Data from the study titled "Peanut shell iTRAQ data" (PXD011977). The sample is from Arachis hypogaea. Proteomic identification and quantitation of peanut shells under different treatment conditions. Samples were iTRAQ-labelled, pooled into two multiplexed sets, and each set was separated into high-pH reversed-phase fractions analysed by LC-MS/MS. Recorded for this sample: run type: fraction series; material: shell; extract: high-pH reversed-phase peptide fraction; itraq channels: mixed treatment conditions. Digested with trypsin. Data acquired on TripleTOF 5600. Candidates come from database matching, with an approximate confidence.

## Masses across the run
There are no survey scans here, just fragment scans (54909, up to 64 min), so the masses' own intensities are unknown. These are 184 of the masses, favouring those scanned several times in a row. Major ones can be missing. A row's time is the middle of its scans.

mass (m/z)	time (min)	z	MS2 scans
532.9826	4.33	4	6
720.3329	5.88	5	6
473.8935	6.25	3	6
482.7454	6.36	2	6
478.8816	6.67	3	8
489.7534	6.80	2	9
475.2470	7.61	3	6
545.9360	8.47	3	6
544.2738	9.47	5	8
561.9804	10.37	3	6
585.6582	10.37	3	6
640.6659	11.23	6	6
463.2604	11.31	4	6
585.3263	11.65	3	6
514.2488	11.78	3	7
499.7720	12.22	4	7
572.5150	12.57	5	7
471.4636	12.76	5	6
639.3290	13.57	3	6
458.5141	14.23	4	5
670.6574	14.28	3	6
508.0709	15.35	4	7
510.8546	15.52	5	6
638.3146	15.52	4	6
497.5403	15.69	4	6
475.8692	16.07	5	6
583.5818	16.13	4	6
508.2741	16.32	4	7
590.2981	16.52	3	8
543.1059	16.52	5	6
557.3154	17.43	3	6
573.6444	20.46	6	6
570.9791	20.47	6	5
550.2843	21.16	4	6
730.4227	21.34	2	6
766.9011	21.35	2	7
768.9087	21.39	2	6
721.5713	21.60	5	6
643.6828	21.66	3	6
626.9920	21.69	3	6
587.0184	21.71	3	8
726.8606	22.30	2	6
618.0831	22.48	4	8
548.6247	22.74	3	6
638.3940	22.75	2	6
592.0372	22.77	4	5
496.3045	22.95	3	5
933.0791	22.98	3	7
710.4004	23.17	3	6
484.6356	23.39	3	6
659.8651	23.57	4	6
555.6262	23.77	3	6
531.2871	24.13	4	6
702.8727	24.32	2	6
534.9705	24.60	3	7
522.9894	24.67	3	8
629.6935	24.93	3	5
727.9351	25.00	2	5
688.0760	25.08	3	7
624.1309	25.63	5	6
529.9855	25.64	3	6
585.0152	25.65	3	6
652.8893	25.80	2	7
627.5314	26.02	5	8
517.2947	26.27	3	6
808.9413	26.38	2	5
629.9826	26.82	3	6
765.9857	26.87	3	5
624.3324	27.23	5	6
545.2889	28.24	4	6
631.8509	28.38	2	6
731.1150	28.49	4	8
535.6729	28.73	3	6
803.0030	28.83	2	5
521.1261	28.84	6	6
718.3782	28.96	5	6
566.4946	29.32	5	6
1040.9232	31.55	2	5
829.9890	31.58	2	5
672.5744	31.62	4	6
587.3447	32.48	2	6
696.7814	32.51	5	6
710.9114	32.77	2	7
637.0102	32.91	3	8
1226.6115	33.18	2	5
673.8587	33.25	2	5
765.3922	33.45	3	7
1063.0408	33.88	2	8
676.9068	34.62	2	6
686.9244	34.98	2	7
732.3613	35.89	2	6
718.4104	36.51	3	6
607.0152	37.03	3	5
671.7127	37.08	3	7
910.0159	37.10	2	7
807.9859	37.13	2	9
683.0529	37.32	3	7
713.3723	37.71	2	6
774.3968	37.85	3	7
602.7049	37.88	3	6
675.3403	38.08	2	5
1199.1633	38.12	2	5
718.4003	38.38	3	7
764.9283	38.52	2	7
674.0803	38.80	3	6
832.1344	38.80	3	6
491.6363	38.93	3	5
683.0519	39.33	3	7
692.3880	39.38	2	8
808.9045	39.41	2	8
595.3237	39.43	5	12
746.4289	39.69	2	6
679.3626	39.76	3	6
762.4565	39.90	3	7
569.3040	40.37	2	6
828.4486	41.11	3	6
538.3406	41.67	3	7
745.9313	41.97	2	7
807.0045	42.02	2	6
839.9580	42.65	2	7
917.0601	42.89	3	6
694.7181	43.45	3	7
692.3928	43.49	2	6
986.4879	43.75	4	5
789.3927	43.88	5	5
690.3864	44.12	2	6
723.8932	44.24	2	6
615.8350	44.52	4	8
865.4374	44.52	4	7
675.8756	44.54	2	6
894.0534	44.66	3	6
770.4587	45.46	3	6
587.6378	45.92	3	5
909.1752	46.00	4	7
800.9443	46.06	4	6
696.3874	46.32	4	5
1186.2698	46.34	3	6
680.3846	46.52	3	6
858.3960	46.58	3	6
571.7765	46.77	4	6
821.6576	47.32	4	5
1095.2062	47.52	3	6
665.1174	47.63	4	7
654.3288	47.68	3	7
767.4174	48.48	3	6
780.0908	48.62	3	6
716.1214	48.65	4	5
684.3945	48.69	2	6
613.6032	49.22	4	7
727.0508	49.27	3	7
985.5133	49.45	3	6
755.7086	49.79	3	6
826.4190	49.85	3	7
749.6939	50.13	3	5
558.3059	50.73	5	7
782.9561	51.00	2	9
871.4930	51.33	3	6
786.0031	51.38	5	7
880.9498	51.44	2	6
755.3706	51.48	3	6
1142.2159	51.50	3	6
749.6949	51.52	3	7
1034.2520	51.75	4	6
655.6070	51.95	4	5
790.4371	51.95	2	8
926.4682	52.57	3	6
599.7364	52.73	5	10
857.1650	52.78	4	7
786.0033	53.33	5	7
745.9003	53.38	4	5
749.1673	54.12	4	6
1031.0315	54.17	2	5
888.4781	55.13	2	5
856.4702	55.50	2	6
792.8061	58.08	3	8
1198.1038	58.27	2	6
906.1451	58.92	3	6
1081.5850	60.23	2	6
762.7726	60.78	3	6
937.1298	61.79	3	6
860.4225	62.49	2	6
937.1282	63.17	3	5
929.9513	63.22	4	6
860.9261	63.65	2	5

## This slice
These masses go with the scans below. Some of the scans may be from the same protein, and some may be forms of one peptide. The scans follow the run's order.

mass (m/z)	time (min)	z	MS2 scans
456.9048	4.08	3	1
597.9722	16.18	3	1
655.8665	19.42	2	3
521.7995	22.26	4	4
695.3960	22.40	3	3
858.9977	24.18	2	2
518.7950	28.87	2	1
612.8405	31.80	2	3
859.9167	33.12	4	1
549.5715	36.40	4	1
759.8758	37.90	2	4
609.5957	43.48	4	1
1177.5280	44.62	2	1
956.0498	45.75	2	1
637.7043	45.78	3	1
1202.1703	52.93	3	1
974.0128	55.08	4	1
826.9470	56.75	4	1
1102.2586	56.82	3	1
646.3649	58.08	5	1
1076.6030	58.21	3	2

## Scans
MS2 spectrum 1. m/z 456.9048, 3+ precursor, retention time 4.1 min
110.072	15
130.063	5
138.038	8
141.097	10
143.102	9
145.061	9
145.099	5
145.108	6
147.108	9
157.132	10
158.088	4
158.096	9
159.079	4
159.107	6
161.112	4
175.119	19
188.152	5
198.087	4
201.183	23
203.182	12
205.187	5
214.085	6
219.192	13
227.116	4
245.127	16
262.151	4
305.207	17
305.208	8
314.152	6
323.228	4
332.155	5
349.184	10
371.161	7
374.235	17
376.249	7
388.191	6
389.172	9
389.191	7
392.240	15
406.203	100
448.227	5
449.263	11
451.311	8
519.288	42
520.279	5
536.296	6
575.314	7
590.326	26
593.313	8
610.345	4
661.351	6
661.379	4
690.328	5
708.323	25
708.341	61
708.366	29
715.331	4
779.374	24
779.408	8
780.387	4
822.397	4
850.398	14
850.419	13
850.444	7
Hits:
1. [iTRAQ8plex]-SGSGDAAIGSSR, probability 0.90
Source protein: Smr domain-containing protein (Ahy_B10g104707, A0A444X689)
Fragment annotation: 145.061 [internal GS], 175.119 [y1], 245.127 [y2-NH3], 262.151 [y2], 332.155 [y3-NH3], 349.184 [y3], 388.191 [y4-H2O], 389.172 [y4-NH3], 392.240 [b1], 406.203 [y4], 449.263 [b2], 519.288 [y5], 536.296 [b3], 575.314 [b4-H2O], 590.326 [y6], 593.313 [b4], 661.351 [y7], 690.328 [b5-H2O], 708.341 [b5], 779.374 [b6], 850.419 [b7]

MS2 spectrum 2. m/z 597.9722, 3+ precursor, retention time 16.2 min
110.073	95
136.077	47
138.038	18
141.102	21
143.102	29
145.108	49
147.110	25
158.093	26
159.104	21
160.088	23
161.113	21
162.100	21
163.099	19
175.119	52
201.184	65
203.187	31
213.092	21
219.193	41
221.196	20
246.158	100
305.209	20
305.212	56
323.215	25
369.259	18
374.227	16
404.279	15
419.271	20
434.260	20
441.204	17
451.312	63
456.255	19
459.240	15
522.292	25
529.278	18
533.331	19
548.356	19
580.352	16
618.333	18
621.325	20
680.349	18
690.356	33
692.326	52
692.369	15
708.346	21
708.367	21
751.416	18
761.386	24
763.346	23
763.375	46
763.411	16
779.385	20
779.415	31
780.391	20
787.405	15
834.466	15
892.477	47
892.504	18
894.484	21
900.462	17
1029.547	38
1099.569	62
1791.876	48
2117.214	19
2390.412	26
Hits:
1. [iTRAQ8plex]-NMASAIHAYAPDAR, probability 0.99
Source protein: Uncharacterized protein (Ahy_A07g034437, A0A445CBU8)
Fragment annotation: 110.073 [immonium H], 136.077 [immonium Y], 158.093 [y1-NH3], 175.119 [y1], 246.158 [y2], 305.212 [intact tag], 441.204 [y4-NH3], 522.292 [a2], 529.278 [y5], 621.325 [b3], 690.356 [b4-H2O], 692.326 [y6], 708.367 [b4], 761.386 [b5-H2O], 763.375 [y7], 779.415 [b5], 892.477 [b6], 1029.547 [b7]

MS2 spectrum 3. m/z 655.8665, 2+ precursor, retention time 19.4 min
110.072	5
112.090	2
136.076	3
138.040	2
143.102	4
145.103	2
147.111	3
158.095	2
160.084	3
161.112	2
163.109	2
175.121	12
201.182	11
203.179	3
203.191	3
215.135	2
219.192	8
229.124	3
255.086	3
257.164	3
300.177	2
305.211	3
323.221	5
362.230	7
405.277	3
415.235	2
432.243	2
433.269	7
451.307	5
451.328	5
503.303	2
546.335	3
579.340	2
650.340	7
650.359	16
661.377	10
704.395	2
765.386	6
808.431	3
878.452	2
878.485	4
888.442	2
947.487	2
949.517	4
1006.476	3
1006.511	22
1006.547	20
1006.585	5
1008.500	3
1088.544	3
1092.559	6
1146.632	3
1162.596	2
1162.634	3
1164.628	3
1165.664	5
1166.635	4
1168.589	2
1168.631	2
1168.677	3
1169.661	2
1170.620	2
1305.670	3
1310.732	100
Hits:
1. [iTRAQ8plex]-GAIDFASAVR, probability 0.99
Source protein: Smr domain-containing protein (Ahy_B10g104707, A0A444X689)
Fragment annotation: 158.095 [y1-NH3], 175.121 [y1], 257.164 [y2-NH3], 305.211 [intact tag], 362.230 [b1], 405.277 [a2], 415.235 [y4-NH3], 433.269 [b2], 503.303 [y5], 650.359 [y6], 661.377 [b4], 765.386 [y7], 878.485 [y8], 949.517 [y9], 1310.732 [p]

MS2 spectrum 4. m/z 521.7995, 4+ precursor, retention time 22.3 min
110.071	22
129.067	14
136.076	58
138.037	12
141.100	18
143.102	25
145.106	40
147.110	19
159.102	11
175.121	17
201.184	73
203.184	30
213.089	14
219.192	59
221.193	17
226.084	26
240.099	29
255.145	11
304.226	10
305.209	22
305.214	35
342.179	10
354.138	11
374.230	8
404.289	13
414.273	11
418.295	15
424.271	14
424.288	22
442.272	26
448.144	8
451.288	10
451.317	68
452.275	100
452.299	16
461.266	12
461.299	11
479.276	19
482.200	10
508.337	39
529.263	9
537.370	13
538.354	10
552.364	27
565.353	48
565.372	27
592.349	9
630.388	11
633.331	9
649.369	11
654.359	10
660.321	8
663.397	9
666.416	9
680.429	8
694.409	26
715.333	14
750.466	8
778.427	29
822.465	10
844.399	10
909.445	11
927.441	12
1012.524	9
Hits:
1. [iTRAQ8plex]-FLEQQNQVLQTK[iTRAQ8plex], probability 0.99
Source protein: Keratin, type II cytoskeletal 1 (KRT1, P04264, Homo sapiens) (or a close relative), a common contaminant
Fragment annotation: 305.214 [intact tag], 342.179 [internal NQV], 424.288 [a1], 451.317 [y1], 452.275 [b1], 537.370 [a2], 552.364 [y2], 565.372 [b2], 663.397 [y3-NH3], 666.416 [a3], 680.429 [y3], 694.409 [b3], 822.465 [b4]

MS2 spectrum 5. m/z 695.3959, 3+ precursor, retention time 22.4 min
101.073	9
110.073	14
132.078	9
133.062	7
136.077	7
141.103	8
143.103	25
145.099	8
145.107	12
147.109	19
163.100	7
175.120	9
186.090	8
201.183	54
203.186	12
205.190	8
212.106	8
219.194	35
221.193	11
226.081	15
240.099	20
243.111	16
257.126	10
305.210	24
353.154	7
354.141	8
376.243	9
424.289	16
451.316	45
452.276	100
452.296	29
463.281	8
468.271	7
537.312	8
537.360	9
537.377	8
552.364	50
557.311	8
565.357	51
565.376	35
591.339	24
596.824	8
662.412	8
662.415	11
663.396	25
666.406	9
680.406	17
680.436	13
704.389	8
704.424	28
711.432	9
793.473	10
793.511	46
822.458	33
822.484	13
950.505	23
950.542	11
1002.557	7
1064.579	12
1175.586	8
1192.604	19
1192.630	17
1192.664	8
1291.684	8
The same neutral mass as scan 4, at another charge and at about the same time. Recurring here: that scan's b1, b2, b4, y1, y2 and y3.
Hits:
1. [iTRAQ8plex]-FLEQQNQVLQTK[iTRAQ8plex], probability 0.99
Source protein: Keratin, type II cytoskeletal 1 (KRT1, P04264, Homo sapiens) (or a close relative), a common contaminant
Fragment annotation: 305.210 [intact tag], 424.289 [a1], 451.316 [y1], 452.276 [b1], 537.377 [a2], 552.364 [y2], 565.357 [b2], 662.415 [y3-H2O], 663.396 [y3-NH3], 666.406 [a3], 680.436 [y3], 793.511 [y4], 822.458 [b4], 950.542 [b5], 1064.579 [b6], 1175.586 [b7-NH3], 1192.630 [b7], 1291.684 [b8]

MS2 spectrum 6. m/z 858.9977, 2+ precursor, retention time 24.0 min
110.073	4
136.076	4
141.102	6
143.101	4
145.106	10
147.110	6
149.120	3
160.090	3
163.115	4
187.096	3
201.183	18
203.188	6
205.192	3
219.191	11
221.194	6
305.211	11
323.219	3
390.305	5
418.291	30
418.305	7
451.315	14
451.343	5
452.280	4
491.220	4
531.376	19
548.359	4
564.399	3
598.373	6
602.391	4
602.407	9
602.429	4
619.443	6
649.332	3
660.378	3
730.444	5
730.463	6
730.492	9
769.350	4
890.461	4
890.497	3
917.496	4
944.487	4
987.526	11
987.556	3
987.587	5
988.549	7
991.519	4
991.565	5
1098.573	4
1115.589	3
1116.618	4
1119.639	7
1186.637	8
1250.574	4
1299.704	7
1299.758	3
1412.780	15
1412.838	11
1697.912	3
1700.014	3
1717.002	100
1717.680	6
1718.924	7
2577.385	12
Hits:
1. [iTRAQ8plex]-IIAQPYEFK[iTRAQ8plex], probability 0.99
Source protein: peptidylprolyl isomerase (Ahy_Scaffold1g107310, A0A444WVD6)
Fragment annotation: 136.076 [immonium Y], 305.211 [intact tag], 390.305 [a1], 418.291 [b1], 451.315 [y1], 531.376 [b2], 598.373 [y2], 602.407 [b3], 730.463 [b4], 890.497 [y4], 987.556 [y5], 1098.573 [y6-NH3], 1115.589 [y6], 1119.639 [b7], 1186.637 [y7], 1299.704 [y8], 1717.002 [p]

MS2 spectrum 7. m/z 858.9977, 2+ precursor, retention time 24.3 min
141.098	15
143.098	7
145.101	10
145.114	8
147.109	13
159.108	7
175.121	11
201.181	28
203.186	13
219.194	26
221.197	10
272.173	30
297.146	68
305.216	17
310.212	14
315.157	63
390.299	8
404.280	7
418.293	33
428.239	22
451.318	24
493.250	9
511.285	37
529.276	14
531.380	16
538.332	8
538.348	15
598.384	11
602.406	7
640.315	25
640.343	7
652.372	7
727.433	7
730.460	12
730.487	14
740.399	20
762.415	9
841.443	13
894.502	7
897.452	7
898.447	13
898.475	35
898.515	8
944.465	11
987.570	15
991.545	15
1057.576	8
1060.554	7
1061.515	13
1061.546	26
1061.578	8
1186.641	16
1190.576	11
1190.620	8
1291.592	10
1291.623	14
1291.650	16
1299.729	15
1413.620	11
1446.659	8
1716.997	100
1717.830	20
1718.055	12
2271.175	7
Same precursor as scan 6 and at about the same time. Shared peaks include scan 6's b1, b2, y1, y2, y7 and y8.
Hits:
1. [iTRAQ8plex]-IIAQPYEFK[iTRAQ8plex], probability 0.90
Source protein: peptidylprolyl isomerase (Ahy_Scaffold1g107310, A0A444WVD6)
Fragment annotation: 390.299 [a1], 418.293 [b1], 451.318 [y1], 531.380 [b2], 598.384 [y2], 727.433 [y3], 730.487 [b4], 1186.641 [y7], 1299.729 [y8]

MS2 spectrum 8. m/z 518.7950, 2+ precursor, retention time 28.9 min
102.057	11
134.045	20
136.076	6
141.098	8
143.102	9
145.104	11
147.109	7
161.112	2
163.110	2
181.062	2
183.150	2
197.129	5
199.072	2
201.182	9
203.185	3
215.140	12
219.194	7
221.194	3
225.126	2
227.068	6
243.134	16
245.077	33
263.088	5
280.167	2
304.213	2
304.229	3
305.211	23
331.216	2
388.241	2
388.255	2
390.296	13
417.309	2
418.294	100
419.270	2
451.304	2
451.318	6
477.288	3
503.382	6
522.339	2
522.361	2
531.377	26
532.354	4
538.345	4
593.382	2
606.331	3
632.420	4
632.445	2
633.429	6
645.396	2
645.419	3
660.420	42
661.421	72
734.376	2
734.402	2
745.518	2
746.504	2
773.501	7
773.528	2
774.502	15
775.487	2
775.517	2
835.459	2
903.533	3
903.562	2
Hits: unidentified

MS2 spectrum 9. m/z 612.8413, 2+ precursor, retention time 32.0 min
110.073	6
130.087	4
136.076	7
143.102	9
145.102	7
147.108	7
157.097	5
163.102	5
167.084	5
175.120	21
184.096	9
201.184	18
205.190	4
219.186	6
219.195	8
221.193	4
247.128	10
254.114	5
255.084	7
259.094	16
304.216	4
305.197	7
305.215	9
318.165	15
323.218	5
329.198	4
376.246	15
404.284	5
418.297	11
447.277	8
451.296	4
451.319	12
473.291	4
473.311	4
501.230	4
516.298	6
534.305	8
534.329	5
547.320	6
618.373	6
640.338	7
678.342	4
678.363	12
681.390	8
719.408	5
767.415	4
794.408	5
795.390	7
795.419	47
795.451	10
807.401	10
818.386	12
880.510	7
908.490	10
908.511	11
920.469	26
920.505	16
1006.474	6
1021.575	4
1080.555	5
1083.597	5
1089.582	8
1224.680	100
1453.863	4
Hits:
1. [iTRAQ8plex]-LEALGFDR, probability 0.85
Source protein: mitogen-activated protein kinase kinase (Ahy_B04g068937, A0A444ZB48)
Fragment annotation: 175.120 [y1], 305.215 [intact tag], 418.297 [b1], 618.373 [b3], 678.363 [y6], 807.401 [y7]

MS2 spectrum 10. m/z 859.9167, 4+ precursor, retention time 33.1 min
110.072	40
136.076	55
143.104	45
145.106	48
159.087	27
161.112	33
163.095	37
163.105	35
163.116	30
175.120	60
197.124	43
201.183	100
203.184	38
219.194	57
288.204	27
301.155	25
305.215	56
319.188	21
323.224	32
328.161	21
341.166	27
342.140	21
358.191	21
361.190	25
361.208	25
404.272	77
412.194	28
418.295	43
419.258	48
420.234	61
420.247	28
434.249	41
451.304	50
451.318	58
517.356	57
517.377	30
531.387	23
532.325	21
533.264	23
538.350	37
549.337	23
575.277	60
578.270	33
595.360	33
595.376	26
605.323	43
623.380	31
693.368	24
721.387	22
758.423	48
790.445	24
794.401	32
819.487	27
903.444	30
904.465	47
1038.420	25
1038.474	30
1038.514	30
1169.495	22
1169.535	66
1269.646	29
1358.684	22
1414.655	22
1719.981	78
Hits:
1. [iTRAQ8plex]-NADGNFDMPVVTSPSQLQGTAVSQIPSSER, probability 0.60
Source protein: Eukaryotic translation initiation factor 4G (Ahy_A06g029968, A0A445CUS7), if the peptide is right
Fragment annotation: 175.120 [y1], 305.215 [intact tag], 419.258 [b1], 575.277 [y5], 605.323 [b3], 903.444 [y8], 1038.474 [b7], 1169.535 [b8]

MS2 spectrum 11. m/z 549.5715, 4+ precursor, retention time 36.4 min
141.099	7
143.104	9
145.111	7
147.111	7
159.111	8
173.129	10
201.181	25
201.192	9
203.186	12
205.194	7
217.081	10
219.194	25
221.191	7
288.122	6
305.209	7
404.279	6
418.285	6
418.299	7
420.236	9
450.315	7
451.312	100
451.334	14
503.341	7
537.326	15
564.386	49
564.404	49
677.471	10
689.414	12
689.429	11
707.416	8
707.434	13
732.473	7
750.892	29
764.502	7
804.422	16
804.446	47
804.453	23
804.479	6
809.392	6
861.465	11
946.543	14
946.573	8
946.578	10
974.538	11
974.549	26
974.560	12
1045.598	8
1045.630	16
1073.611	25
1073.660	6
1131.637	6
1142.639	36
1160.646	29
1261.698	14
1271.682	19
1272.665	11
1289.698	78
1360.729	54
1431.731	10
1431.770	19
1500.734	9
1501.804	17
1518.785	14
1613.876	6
Hits: unknown

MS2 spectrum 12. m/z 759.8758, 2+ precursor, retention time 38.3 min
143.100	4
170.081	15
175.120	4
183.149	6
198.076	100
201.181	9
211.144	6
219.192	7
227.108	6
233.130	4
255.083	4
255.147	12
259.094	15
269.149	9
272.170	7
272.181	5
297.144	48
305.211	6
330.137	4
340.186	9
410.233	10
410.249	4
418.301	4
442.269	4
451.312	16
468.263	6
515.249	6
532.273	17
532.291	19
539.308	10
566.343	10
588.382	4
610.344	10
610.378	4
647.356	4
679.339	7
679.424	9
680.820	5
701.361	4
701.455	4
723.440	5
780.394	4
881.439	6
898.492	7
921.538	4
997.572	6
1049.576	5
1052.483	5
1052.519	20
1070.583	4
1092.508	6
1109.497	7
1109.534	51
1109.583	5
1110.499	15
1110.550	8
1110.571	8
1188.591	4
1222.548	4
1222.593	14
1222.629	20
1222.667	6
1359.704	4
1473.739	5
Hits: unidentified

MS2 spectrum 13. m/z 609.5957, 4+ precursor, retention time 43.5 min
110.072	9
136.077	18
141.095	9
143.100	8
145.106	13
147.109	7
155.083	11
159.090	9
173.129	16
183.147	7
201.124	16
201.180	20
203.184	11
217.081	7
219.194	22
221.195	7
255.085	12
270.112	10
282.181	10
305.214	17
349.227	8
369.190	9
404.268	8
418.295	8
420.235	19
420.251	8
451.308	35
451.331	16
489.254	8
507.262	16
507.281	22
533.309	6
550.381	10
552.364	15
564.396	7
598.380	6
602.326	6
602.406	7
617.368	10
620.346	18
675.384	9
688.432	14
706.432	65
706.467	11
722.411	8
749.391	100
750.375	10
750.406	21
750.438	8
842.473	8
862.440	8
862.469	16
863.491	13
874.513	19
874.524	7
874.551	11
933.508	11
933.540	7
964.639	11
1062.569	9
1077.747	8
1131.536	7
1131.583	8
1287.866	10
Hits:
1. [iTRAQ8plex]-DSLEIAESLVSLPAPGTK[iTRAQ8plex], probability 0.99
Source protein: a variant or close relative of Eukaryotic translation initiation factor 4G (Ahy_A06g029968, A0A445CUS7)
Fragment annotation: 420.235 [b1], 451.308 [y1], 489.254 [b2-H2O], 507.262 [b2], 552.364 [y2], 620.346 [b3], 688.432 [y4-H2O], 706.432 [y4], 749.391 [b4], 862.469 [b5], 874.524 [y6], 933.508 [b6], 1062.569 [b7], 1131.583 [b8-H2O]

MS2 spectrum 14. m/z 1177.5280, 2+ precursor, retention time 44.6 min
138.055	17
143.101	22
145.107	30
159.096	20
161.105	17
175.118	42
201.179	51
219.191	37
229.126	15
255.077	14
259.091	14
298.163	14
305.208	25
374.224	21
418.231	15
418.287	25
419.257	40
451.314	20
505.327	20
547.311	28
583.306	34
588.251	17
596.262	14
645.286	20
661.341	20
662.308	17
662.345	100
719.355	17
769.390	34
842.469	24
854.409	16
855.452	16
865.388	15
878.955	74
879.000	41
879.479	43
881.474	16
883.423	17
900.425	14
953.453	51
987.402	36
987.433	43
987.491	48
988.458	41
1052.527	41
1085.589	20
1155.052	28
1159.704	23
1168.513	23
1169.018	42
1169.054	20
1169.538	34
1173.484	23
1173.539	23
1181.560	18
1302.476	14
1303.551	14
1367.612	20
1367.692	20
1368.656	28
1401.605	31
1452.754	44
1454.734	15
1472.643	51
Hits:
1. [iTRAQ8plex]-NQDGYAVEADSMWFFNR, probability 0.99
Source protein: Purple acid phosphatase (Ahy_B03g067423, A0A445A6R4)
Fragment annotation: 175.118 [y1], 305.208 [intact tag], 419.257 [b1], 547.311 [b2], 583.306 [y4], 662.345 [b3], 719.355 [b4], 769.390 [y5], 865.388 [b5-NH3], 900.425 [y6], 953.453 [b6], 987.433 [y7], 1052.527 [b7], 1168.513 [p-H2O²⁺], 1169.018 [p-NH3²⁺], 1173.484 [y9], 1181.560 [b8], 1367.612 [b10], 1401.605 [y11], 1472.643 [y12]

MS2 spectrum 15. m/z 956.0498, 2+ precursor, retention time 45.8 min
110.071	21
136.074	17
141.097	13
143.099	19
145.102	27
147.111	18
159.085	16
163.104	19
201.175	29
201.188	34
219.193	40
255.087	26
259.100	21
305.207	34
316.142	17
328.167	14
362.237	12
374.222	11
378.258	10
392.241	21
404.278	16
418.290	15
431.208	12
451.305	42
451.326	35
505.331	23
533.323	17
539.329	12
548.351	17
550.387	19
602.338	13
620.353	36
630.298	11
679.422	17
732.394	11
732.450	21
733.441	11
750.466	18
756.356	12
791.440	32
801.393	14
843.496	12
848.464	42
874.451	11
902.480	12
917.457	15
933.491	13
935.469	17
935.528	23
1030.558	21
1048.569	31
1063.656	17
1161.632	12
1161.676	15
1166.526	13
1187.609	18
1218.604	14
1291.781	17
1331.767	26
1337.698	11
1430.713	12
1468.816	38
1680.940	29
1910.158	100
Hits:
1. [iTRAQ8plex]-SLDLDSIIAEVK[iTRAQ8plex], probability 0.99
Source protein: Keratin, type II cytoskeletal 1 (KRT1, P04264, Homo sapiens) (or a close relative), a common contaminant
Fragment annotation: 392.241 [b1], 451.326 [y1], 505.331 [b2], 550.387 [y2], 602.338 [b3-H2O], 620.353 [b3], 679.422 [y3], 732.450 [y4-H2O], 733.441 [b4], 750.466 [y4], 848.464 [b5], 1030.558 [b7-H2O], 1048.569 [b7], 1063.656 [y7], 1161.676 [b8], 1291.781 [y9]

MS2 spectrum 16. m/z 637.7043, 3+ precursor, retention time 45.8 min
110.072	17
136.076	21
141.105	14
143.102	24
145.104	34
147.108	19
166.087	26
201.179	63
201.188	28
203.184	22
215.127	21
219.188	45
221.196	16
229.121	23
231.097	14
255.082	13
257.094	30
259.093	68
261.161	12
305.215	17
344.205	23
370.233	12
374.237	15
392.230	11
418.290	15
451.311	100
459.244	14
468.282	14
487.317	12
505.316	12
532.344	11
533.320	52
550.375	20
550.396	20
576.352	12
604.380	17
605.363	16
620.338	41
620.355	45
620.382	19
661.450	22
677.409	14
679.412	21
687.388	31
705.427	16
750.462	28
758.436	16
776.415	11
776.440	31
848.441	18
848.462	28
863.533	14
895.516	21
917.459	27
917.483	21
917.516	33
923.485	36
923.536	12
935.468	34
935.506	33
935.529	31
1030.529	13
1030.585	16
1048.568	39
The same neutral mass as scan 15, in a different charge state and at about the same time. Recurring here: that scan's b3, b5, b7, y2 and y4.
Hits:
1. [iTRAQ8plex]-SLDLDSIIAEVK[iTRAQ8plex], probability 0.99
Source protein: Keratin, type II cytoskeletal 1 (KRT1, P04264, Homo sapiens) (or a close relative), a common contaminant
Fragment annotation: 451.311 [y1], 487.317 [b2-H2O], 532.344 [y7²⁺], 550.396 [y2], 620.355 [b3], 750.462 [y4], 848.462 [b5], 917.483 [b6-H2O], 935.506 [b6], 1030.585 [b7-H2O], 1048.568 [b7]

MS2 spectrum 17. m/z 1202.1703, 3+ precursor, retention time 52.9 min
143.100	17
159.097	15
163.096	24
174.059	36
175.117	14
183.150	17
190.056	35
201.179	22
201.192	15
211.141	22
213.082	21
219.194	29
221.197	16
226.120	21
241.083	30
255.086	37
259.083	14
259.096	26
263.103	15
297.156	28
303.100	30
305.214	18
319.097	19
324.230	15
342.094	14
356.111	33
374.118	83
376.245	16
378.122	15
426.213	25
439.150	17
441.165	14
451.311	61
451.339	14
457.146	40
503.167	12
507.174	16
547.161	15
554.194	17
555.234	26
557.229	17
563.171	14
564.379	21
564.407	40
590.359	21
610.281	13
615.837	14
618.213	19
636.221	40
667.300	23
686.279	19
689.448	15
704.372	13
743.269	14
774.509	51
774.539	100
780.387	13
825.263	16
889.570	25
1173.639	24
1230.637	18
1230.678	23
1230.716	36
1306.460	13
Hits:
1. [Acetyl]-M[Oxidation]EEDFDMPQAEEMNEDFDLPDEDPILK[iTRAQ8plex], probability 0.85
Source protein: peptidylprolyl isomerase (Ahy_A04g019835, A0A445DGU8)
Fragment annotation: 190.056 [b1], 297.156 [internal PQA], 305.214 [intact tag], 319.097 [b2], 324.230 [internal PIL], 356.111 [internal EED-H2O], 374.118 [internal EED], 451.311 [y1], 507.174 [internal EDFD], 563.171 [b4], 564.407 [y2], 615.837 [y8²⁺], 667.300 [internal PDEDPI], 686.279 [internal PQAEEM], 774.539 [y4], 825.263 [b6], 889.570 [y5], 1230.678 [y8]

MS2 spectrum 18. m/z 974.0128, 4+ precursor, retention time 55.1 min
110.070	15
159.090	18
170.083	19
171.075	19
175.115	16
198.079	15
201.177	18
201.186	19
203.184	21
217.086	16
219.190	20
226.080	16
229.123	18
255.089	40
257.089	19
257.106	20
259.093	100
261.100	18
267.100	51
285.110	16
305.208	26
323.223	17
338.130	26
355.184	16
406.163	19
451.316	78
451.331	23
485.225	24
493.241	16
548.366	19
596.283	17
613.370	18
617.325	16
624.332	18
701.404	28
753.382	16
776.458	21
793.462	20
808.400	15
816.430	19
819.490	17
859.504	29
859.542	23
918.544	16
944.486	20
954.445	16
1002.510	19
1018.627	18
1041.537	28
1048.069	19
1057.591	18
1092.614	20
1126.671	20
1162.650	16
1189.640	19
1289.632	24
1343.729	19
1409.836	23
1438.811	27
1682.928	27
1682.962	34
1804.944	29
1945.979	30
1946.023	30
Hits:
1. [iTRAQ8plex]-SLTNVVVLGGGHLMPADQPVNAQTMIQDWVLQR picked at isotope +1, probability 0.75
2. [iTRAQ8plex]-SLTNVVVLGGGHLMPADQPVN[Deamidated]AQTMIQDWVLQR, probability 0.05
A deamidated peptide is hard to tell from a heavier isotope of the unmodified one.
Source protein: Serine carboxypeptidase-like (Ahy_B08g094454, A0A444Y8Z3), if the peptide is right
Fragment annotation (best match): 110.070 [immonium H], 159.090 [immonium W], 175.115 [y1], 305.208 [intact tag], 701.404 [y5], 776.458 [b13²⁺], 816.430 [y6], 819.490 [b5], 918.544 [b6], 944.486 [y7], 1057.591 [y8], 1289.632 [y10], 1343.729 [b24-H2O²⁺], 1438.811 [b12], 1682.962 [b14]

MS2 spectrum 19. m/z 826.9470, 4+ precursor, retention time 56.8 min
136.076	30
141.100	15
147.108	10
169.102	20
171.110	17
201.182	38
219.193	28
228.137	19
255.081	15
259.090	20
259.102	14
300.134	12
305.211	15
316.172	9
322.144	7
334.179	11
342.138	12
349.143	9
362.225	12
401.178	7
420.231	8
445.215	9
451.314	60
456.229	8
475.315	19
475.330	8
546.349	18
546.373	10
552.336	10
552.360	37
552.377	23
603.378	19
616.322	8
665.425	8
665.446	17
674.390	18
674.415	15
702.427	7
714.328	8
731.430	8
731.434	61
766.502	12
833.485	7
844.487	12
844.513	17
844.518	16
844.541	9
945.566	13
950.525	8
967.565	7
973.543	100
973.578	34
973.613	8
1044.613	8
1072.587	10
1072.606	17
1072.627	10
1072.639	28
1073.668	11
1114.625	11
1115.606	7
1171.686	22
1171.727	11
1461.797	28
Hits:
1. [iTRAQ8plex]-GLAGAGLEVVQYGLASTPAMFNSTLTK[iTRAQ8plex], probability 0.99
Source protein: phosphoglucomutase (alpha-D-glucose-1,6-bisphosphate-dependent) (DS421_19g665750, A0A6B9VCP0)
Fragment annotation: 136.076 [immonium Y], 300.134 [internal PAM], 305.211 [intact tag], 362.225 [b1], 451.314 [y1], 475.315 [b2], 546.349 [b3], 552.360 [y2], 603.378 [b4], 665.446 [y3], 674.415 [b5], 731.434 [b6], 766.502 [y4], 844.518 [b7], 945.566 [a8], 950.525 [y6-NH3], 967.565 [y6], 973.578 [b8], 1072.627 [b9], 1114.625 [y7], 1171.686 [b10]

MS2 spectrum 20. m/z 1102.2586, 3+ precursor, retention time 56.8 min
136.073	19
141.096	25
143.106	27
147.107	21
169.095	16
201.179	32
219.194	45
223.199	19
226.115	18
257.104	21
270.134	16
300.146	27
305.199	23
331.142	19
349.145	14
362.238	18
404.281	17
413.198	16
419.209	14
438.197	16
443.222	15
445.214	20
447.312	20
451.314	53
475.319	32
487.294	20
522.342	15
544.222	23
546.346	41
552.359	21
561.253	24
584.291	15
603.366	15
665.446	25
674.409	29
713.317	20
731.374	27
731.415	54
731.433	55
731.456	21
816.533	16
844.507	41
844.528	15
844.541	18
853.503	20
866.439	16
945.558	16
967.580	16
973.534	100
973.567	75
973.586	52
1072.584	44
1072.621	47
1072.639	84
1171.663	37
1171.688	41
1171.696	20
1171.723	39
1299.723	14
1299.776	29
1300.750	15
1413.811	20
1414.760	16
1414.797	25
The same neutral mass as scan 19, in a different charge state and at about the same time. Recurring here: scan 19's b7, b8, b9, b10, y1, y2, y3 and y6.
Hits:
1. [iTRAQ8plex]-GLAGAGLEVVQYGLASTPAMFNSTLTK[iTRAQ8plex], probability 0.99
Source protein: phosphoglucomutase (alpha-D-glucose-1,6-bisphosphate-dependent) (DS421_19g665750, A0A6B9VCP0)
Fragment annotation: 136.073 [immonium Y], 362.238 [b1], 451.314 [y1], 475.319 [b2], 546.346 [b3], 552.359 [y2], 603.366 [b4], 665.446 [y3], 674.409 [b5], 731.433 [b6], 844.528 [b7], 967.580 [y6], 973.567 [b8], 1072.639 [b9], 1171.696 [b10], 1299.776 [b11]

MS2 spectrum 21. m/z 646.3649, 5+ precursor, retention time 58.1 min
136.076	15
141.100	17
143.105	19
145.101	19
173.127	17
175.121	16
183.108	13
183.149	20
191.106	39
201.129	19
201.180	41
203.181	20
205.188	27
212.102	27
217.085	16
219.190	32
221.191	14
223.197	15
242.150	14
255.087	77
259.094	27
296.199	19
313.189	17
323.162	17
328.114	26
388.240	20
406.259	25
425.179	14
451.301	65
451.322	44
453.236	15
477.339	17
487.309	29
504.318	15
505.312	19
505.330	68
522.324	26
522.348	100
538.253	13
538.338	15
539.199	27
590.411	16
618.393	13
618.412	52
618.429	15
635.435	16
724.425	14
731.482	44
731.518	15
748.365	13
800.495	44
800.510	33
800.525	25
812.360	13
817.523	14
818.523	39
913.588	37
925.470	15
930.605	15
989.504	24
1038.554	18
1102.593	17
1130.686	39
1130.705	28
Hits:
1. [iTRAQ8plex]-TVLLSIQALLSAPNPDDPLSENIAK[iTRAQ8plex], probability 0.90
Source protein: E2 ubiquitin-conjugating enzyme (Ahy_A03g014773, Q45W77)
Fragment annotation: 328.114 [internal PDD], 406.259 [b1], 451.322 [y1], 477.339 [a2], 487.309 [b2-H2O], 505.330 [b2], 522.348 [y2], 590.411 [a3], 618.412 [b3], 635.435 [y3], 800.525 [b5-H2O], 818.523 [b5], 913.588 [b6-H2O], 1130.705 [b8]

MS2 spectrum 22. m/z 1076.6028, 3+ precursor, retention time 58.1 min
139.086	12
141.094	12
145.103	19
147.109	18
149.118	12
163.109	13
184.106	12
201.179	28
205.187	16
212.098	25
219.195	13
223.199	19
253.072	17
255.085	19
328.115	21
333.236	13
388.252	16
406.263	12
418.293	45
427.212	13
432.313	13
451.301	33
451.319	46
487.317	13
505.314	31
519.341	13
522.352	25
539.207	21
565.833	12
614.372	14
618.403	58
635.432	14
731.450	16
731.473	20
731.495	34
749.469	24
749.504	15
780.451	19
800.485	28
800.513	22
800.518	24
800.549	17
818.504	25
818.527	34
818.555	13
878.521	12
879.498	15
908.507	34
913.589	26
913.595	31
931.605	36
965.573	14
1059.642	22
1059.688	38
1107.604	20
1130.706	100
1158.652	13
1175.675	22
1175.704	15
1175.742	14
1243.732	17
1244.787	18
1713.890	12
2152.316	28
The same neutral mass as scan 21, in a different charge state and at about the same time. Recurring here: scan 21's b1, b3, b5, b8, y1, y2 and y3.
Hits:
1. [iTRAQ8plex]-TVLLSIQALLSAPNPDDPLSENIAK[iTRAQ8plex], probability 0.99
Source protein: E2 ubiquitin-conjugating enzyme (Ahy_A03g014773, Q45W77)
Fragment annotation: 328.115 [internal PDD], 406.263 [b1], 451.319 [y1], 487.317 [b2-H2O], 522.352 [y2], 539.207 [internal PNPDD], 618.403 [b3], 635.432 [y3], 731.473 [y4-H2O], 731.495 [b4], 749.469 [y4], 800.518 [b5-H2O], 818.527 [b5], 878.521 [y5], 908.507 [y23³⁺], 913.595 [b6-H2O], 931.605 [b6], 965.573 [y6], 1059.688 [b7], 1130.706 [b8], 1158.652 [y8-NH3], 1175.704 [y8], 1713.890 [y13]

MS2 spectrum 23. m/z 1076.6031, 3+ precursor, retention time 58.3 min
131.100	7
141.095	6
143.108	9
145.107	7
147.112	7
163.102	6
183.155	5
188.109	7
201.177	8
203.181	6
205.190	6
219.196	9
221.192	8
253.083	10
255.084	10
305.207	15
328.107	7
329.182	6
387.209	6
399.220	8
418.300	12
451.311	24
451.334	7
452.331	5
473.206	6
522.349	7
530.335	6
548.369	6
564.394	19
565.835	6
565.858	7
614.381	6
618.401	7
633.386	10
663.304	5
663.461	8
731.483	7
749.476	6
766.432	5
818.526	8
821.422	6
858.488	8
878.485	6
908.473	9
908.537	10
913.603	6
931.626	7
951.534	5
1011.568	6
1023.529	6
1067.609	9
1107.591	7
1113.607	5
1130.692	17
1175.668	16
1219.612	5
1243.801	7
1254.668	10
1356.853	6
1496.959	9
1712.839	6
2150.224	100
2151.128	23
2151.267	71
The same neutral mass as scan 21, at another charge and at about the same time. Recurring here: scan 21's b3, b5, b8, y1 and y2.
Hits:
1. [iTRAQ8plex]-TVLLSIQALLSAPNPDDPLSENIAK[iTRAQ8plex], probability 0.90
Source protein: E2 ubiquitin-conjugating enzyme (Ahy_A03g014773, Q45W77)
Fragment annotation: 305.207 [intact tag], 451.311 [y1], 522.349 [y2], 618.401 [b3], 731.483 [b4], 749.476 [y4], 818.526 [b5], 913.603 [b6-H2O], 931.626 [b6], 1130.692 [b8], 1175.668 [y8], 1243.801 [b9], 1356.853 [b10], 1496.959 [b12-H2O], 2150.224 [b18], 2151.128 [y18-H2O]

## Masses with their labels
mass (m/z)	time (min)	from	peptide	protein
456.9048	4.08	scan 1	[iTRAQ8plex]-SGSGDAAIGSSR	Smr domain-containing protein (A0A444X689)
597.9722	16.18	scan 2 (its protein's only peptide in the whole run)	[iTRAQ8plex]-NMASAIHAYAPDAR	Uncharacterized protein (A0A445CBU8) (rests on one peptide)
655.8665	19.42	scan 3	[iTRAQ8plex]-GAIDFASAVR	Smr domain-containing protein (A0A444X689)
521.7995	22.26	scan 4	[iTRAQ8plex]-FLEQQNQVLQTK[iTRAQ8plex]	KRT1 of Homo sapiens (or a close relative), a contaminant
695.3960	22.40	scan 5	[iTRAQ8plex]-FLEQQNQVLQTK[iTRAQ8plex]	KRT1 of Homo sapiens (or a close relative), a contaminant
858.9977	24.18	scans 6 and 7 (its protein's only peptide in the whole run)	[iTRAQ8plex]-IIAQPYEFK[iTRAQ8plex]	peptidylprolyl isomerase (A0A444WVD6) (rests on one peptide)
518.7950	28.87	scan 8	unlabelled	-
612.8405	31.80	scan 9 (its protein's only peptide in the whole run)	[iTRAQ8plex]-LEALGFDR	mitogen-activated protein kinase kinase (A0A444ZB48) (rests on one peptide)
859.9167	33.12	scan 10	[iTRAQ8plex]-NADGNFDMPVVTSPSQLQGTAVSQIPSSER (uncertain)	Eukaryotic translation initiation factor 4G (A0A445CUS7), if the peptide is right
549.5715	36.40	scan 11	unlabelled	-
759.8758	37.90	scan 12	unlabelled	-
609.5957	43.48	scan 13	[iTRAQ8plex]-DSLEIAESLVSLPAPGTK[iTRAQ8plex]	a variant or close relative of Eukaryotic translation initiation factor 4G (A0A445CUS7)
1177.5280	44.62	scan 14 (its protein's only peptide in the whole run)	[iTRAQ8plex]-NQDGYAVEADSMWFFNR	Purple acid phosphatase (A0A445A6R4) (rests on one peptide)
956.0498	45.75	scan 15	[iTRAQ8plex]-SLDLDSIIAEVK[iTRAQ8plex]	KRT1 of Homo sapiens (or a close relative), a contaminant
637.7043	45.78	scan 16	[iTRAQ8plex]-SLDLDSIIAEVK[iTRAQ8plex]	KRT1 of Homo sapiens (or a close relative), a contaminant
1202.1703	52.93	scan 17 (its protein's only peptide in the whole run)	[Acetyl]-M[Oxidation]EEDFDMPQAEEMNEDFDLPDEDPILK[iTRAQ8plex]	peptidylprolyl isomerase (A0A445DGU8) (rests on one peptide)
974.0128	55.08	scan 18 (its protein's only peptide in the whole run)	[iTRAQ8plex]-SLTNVVVLGGGHLMPADQPVNAQTMIQDWVLQR picked at isotope +1 (uncertain)	Serine carboxypeptidase-like (A0A444Y8Z3), if the peptide is right (rests on one peptide)
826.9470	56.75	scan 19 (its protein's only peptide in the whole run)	[iTRAQ8plex]-GLAGAGLEVVQYGLASTPAMFNSTLTK[iTRAQ8plex]	phosphoglucomutase (alpha-D-glucose-1,6-bisphosphate-dependent) (A0A6B9VCP0) (rests on one peptide)
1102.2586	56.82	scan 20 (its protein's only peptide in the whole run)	[iTRAQ8plex]-GLAGAGLEVVQYGLASTPAMFNSTLTK[iTRAQ8plex]	phosphoglucomutase (alpha-D-glucose-1,6-bisphosphate-dependent) (A0A6B9VCP0) (rests on one peptide)
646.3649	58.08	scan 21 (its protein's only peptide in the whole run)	[iTRAQ8plex]-TVLLSIQALLSAPNPDDPLSENIAK[iTRAQ8plex]	E2 ubiquitin-conjugating enzyme (Q45W77) (rests on one peptide)
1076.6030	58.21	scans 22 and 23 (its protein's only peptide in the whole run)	[iTRAQ8plex]-TVLLSIQALLSAPNPDDPLSENIAK[iTRAQ8plex]	E2 ubiquitin-conjugating enzyme (Q45W77) (rests on one peptide)

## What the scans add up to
- Scans 1 and 3: 2 peptides of Smr domain-containing protein (Ahy_B10g104707, A0A444X689). These scans cover residues 334-343 and 358-369 of its 1022 residues.
- Scans 4, 5, 15 and 16: 2 peptides of Keratin, type II cytoskeletal 1 (KRT1, P04264, Homo sapiens), a common contaminant. These scans cover residues 200-211 and 344-355 of its 644 residues.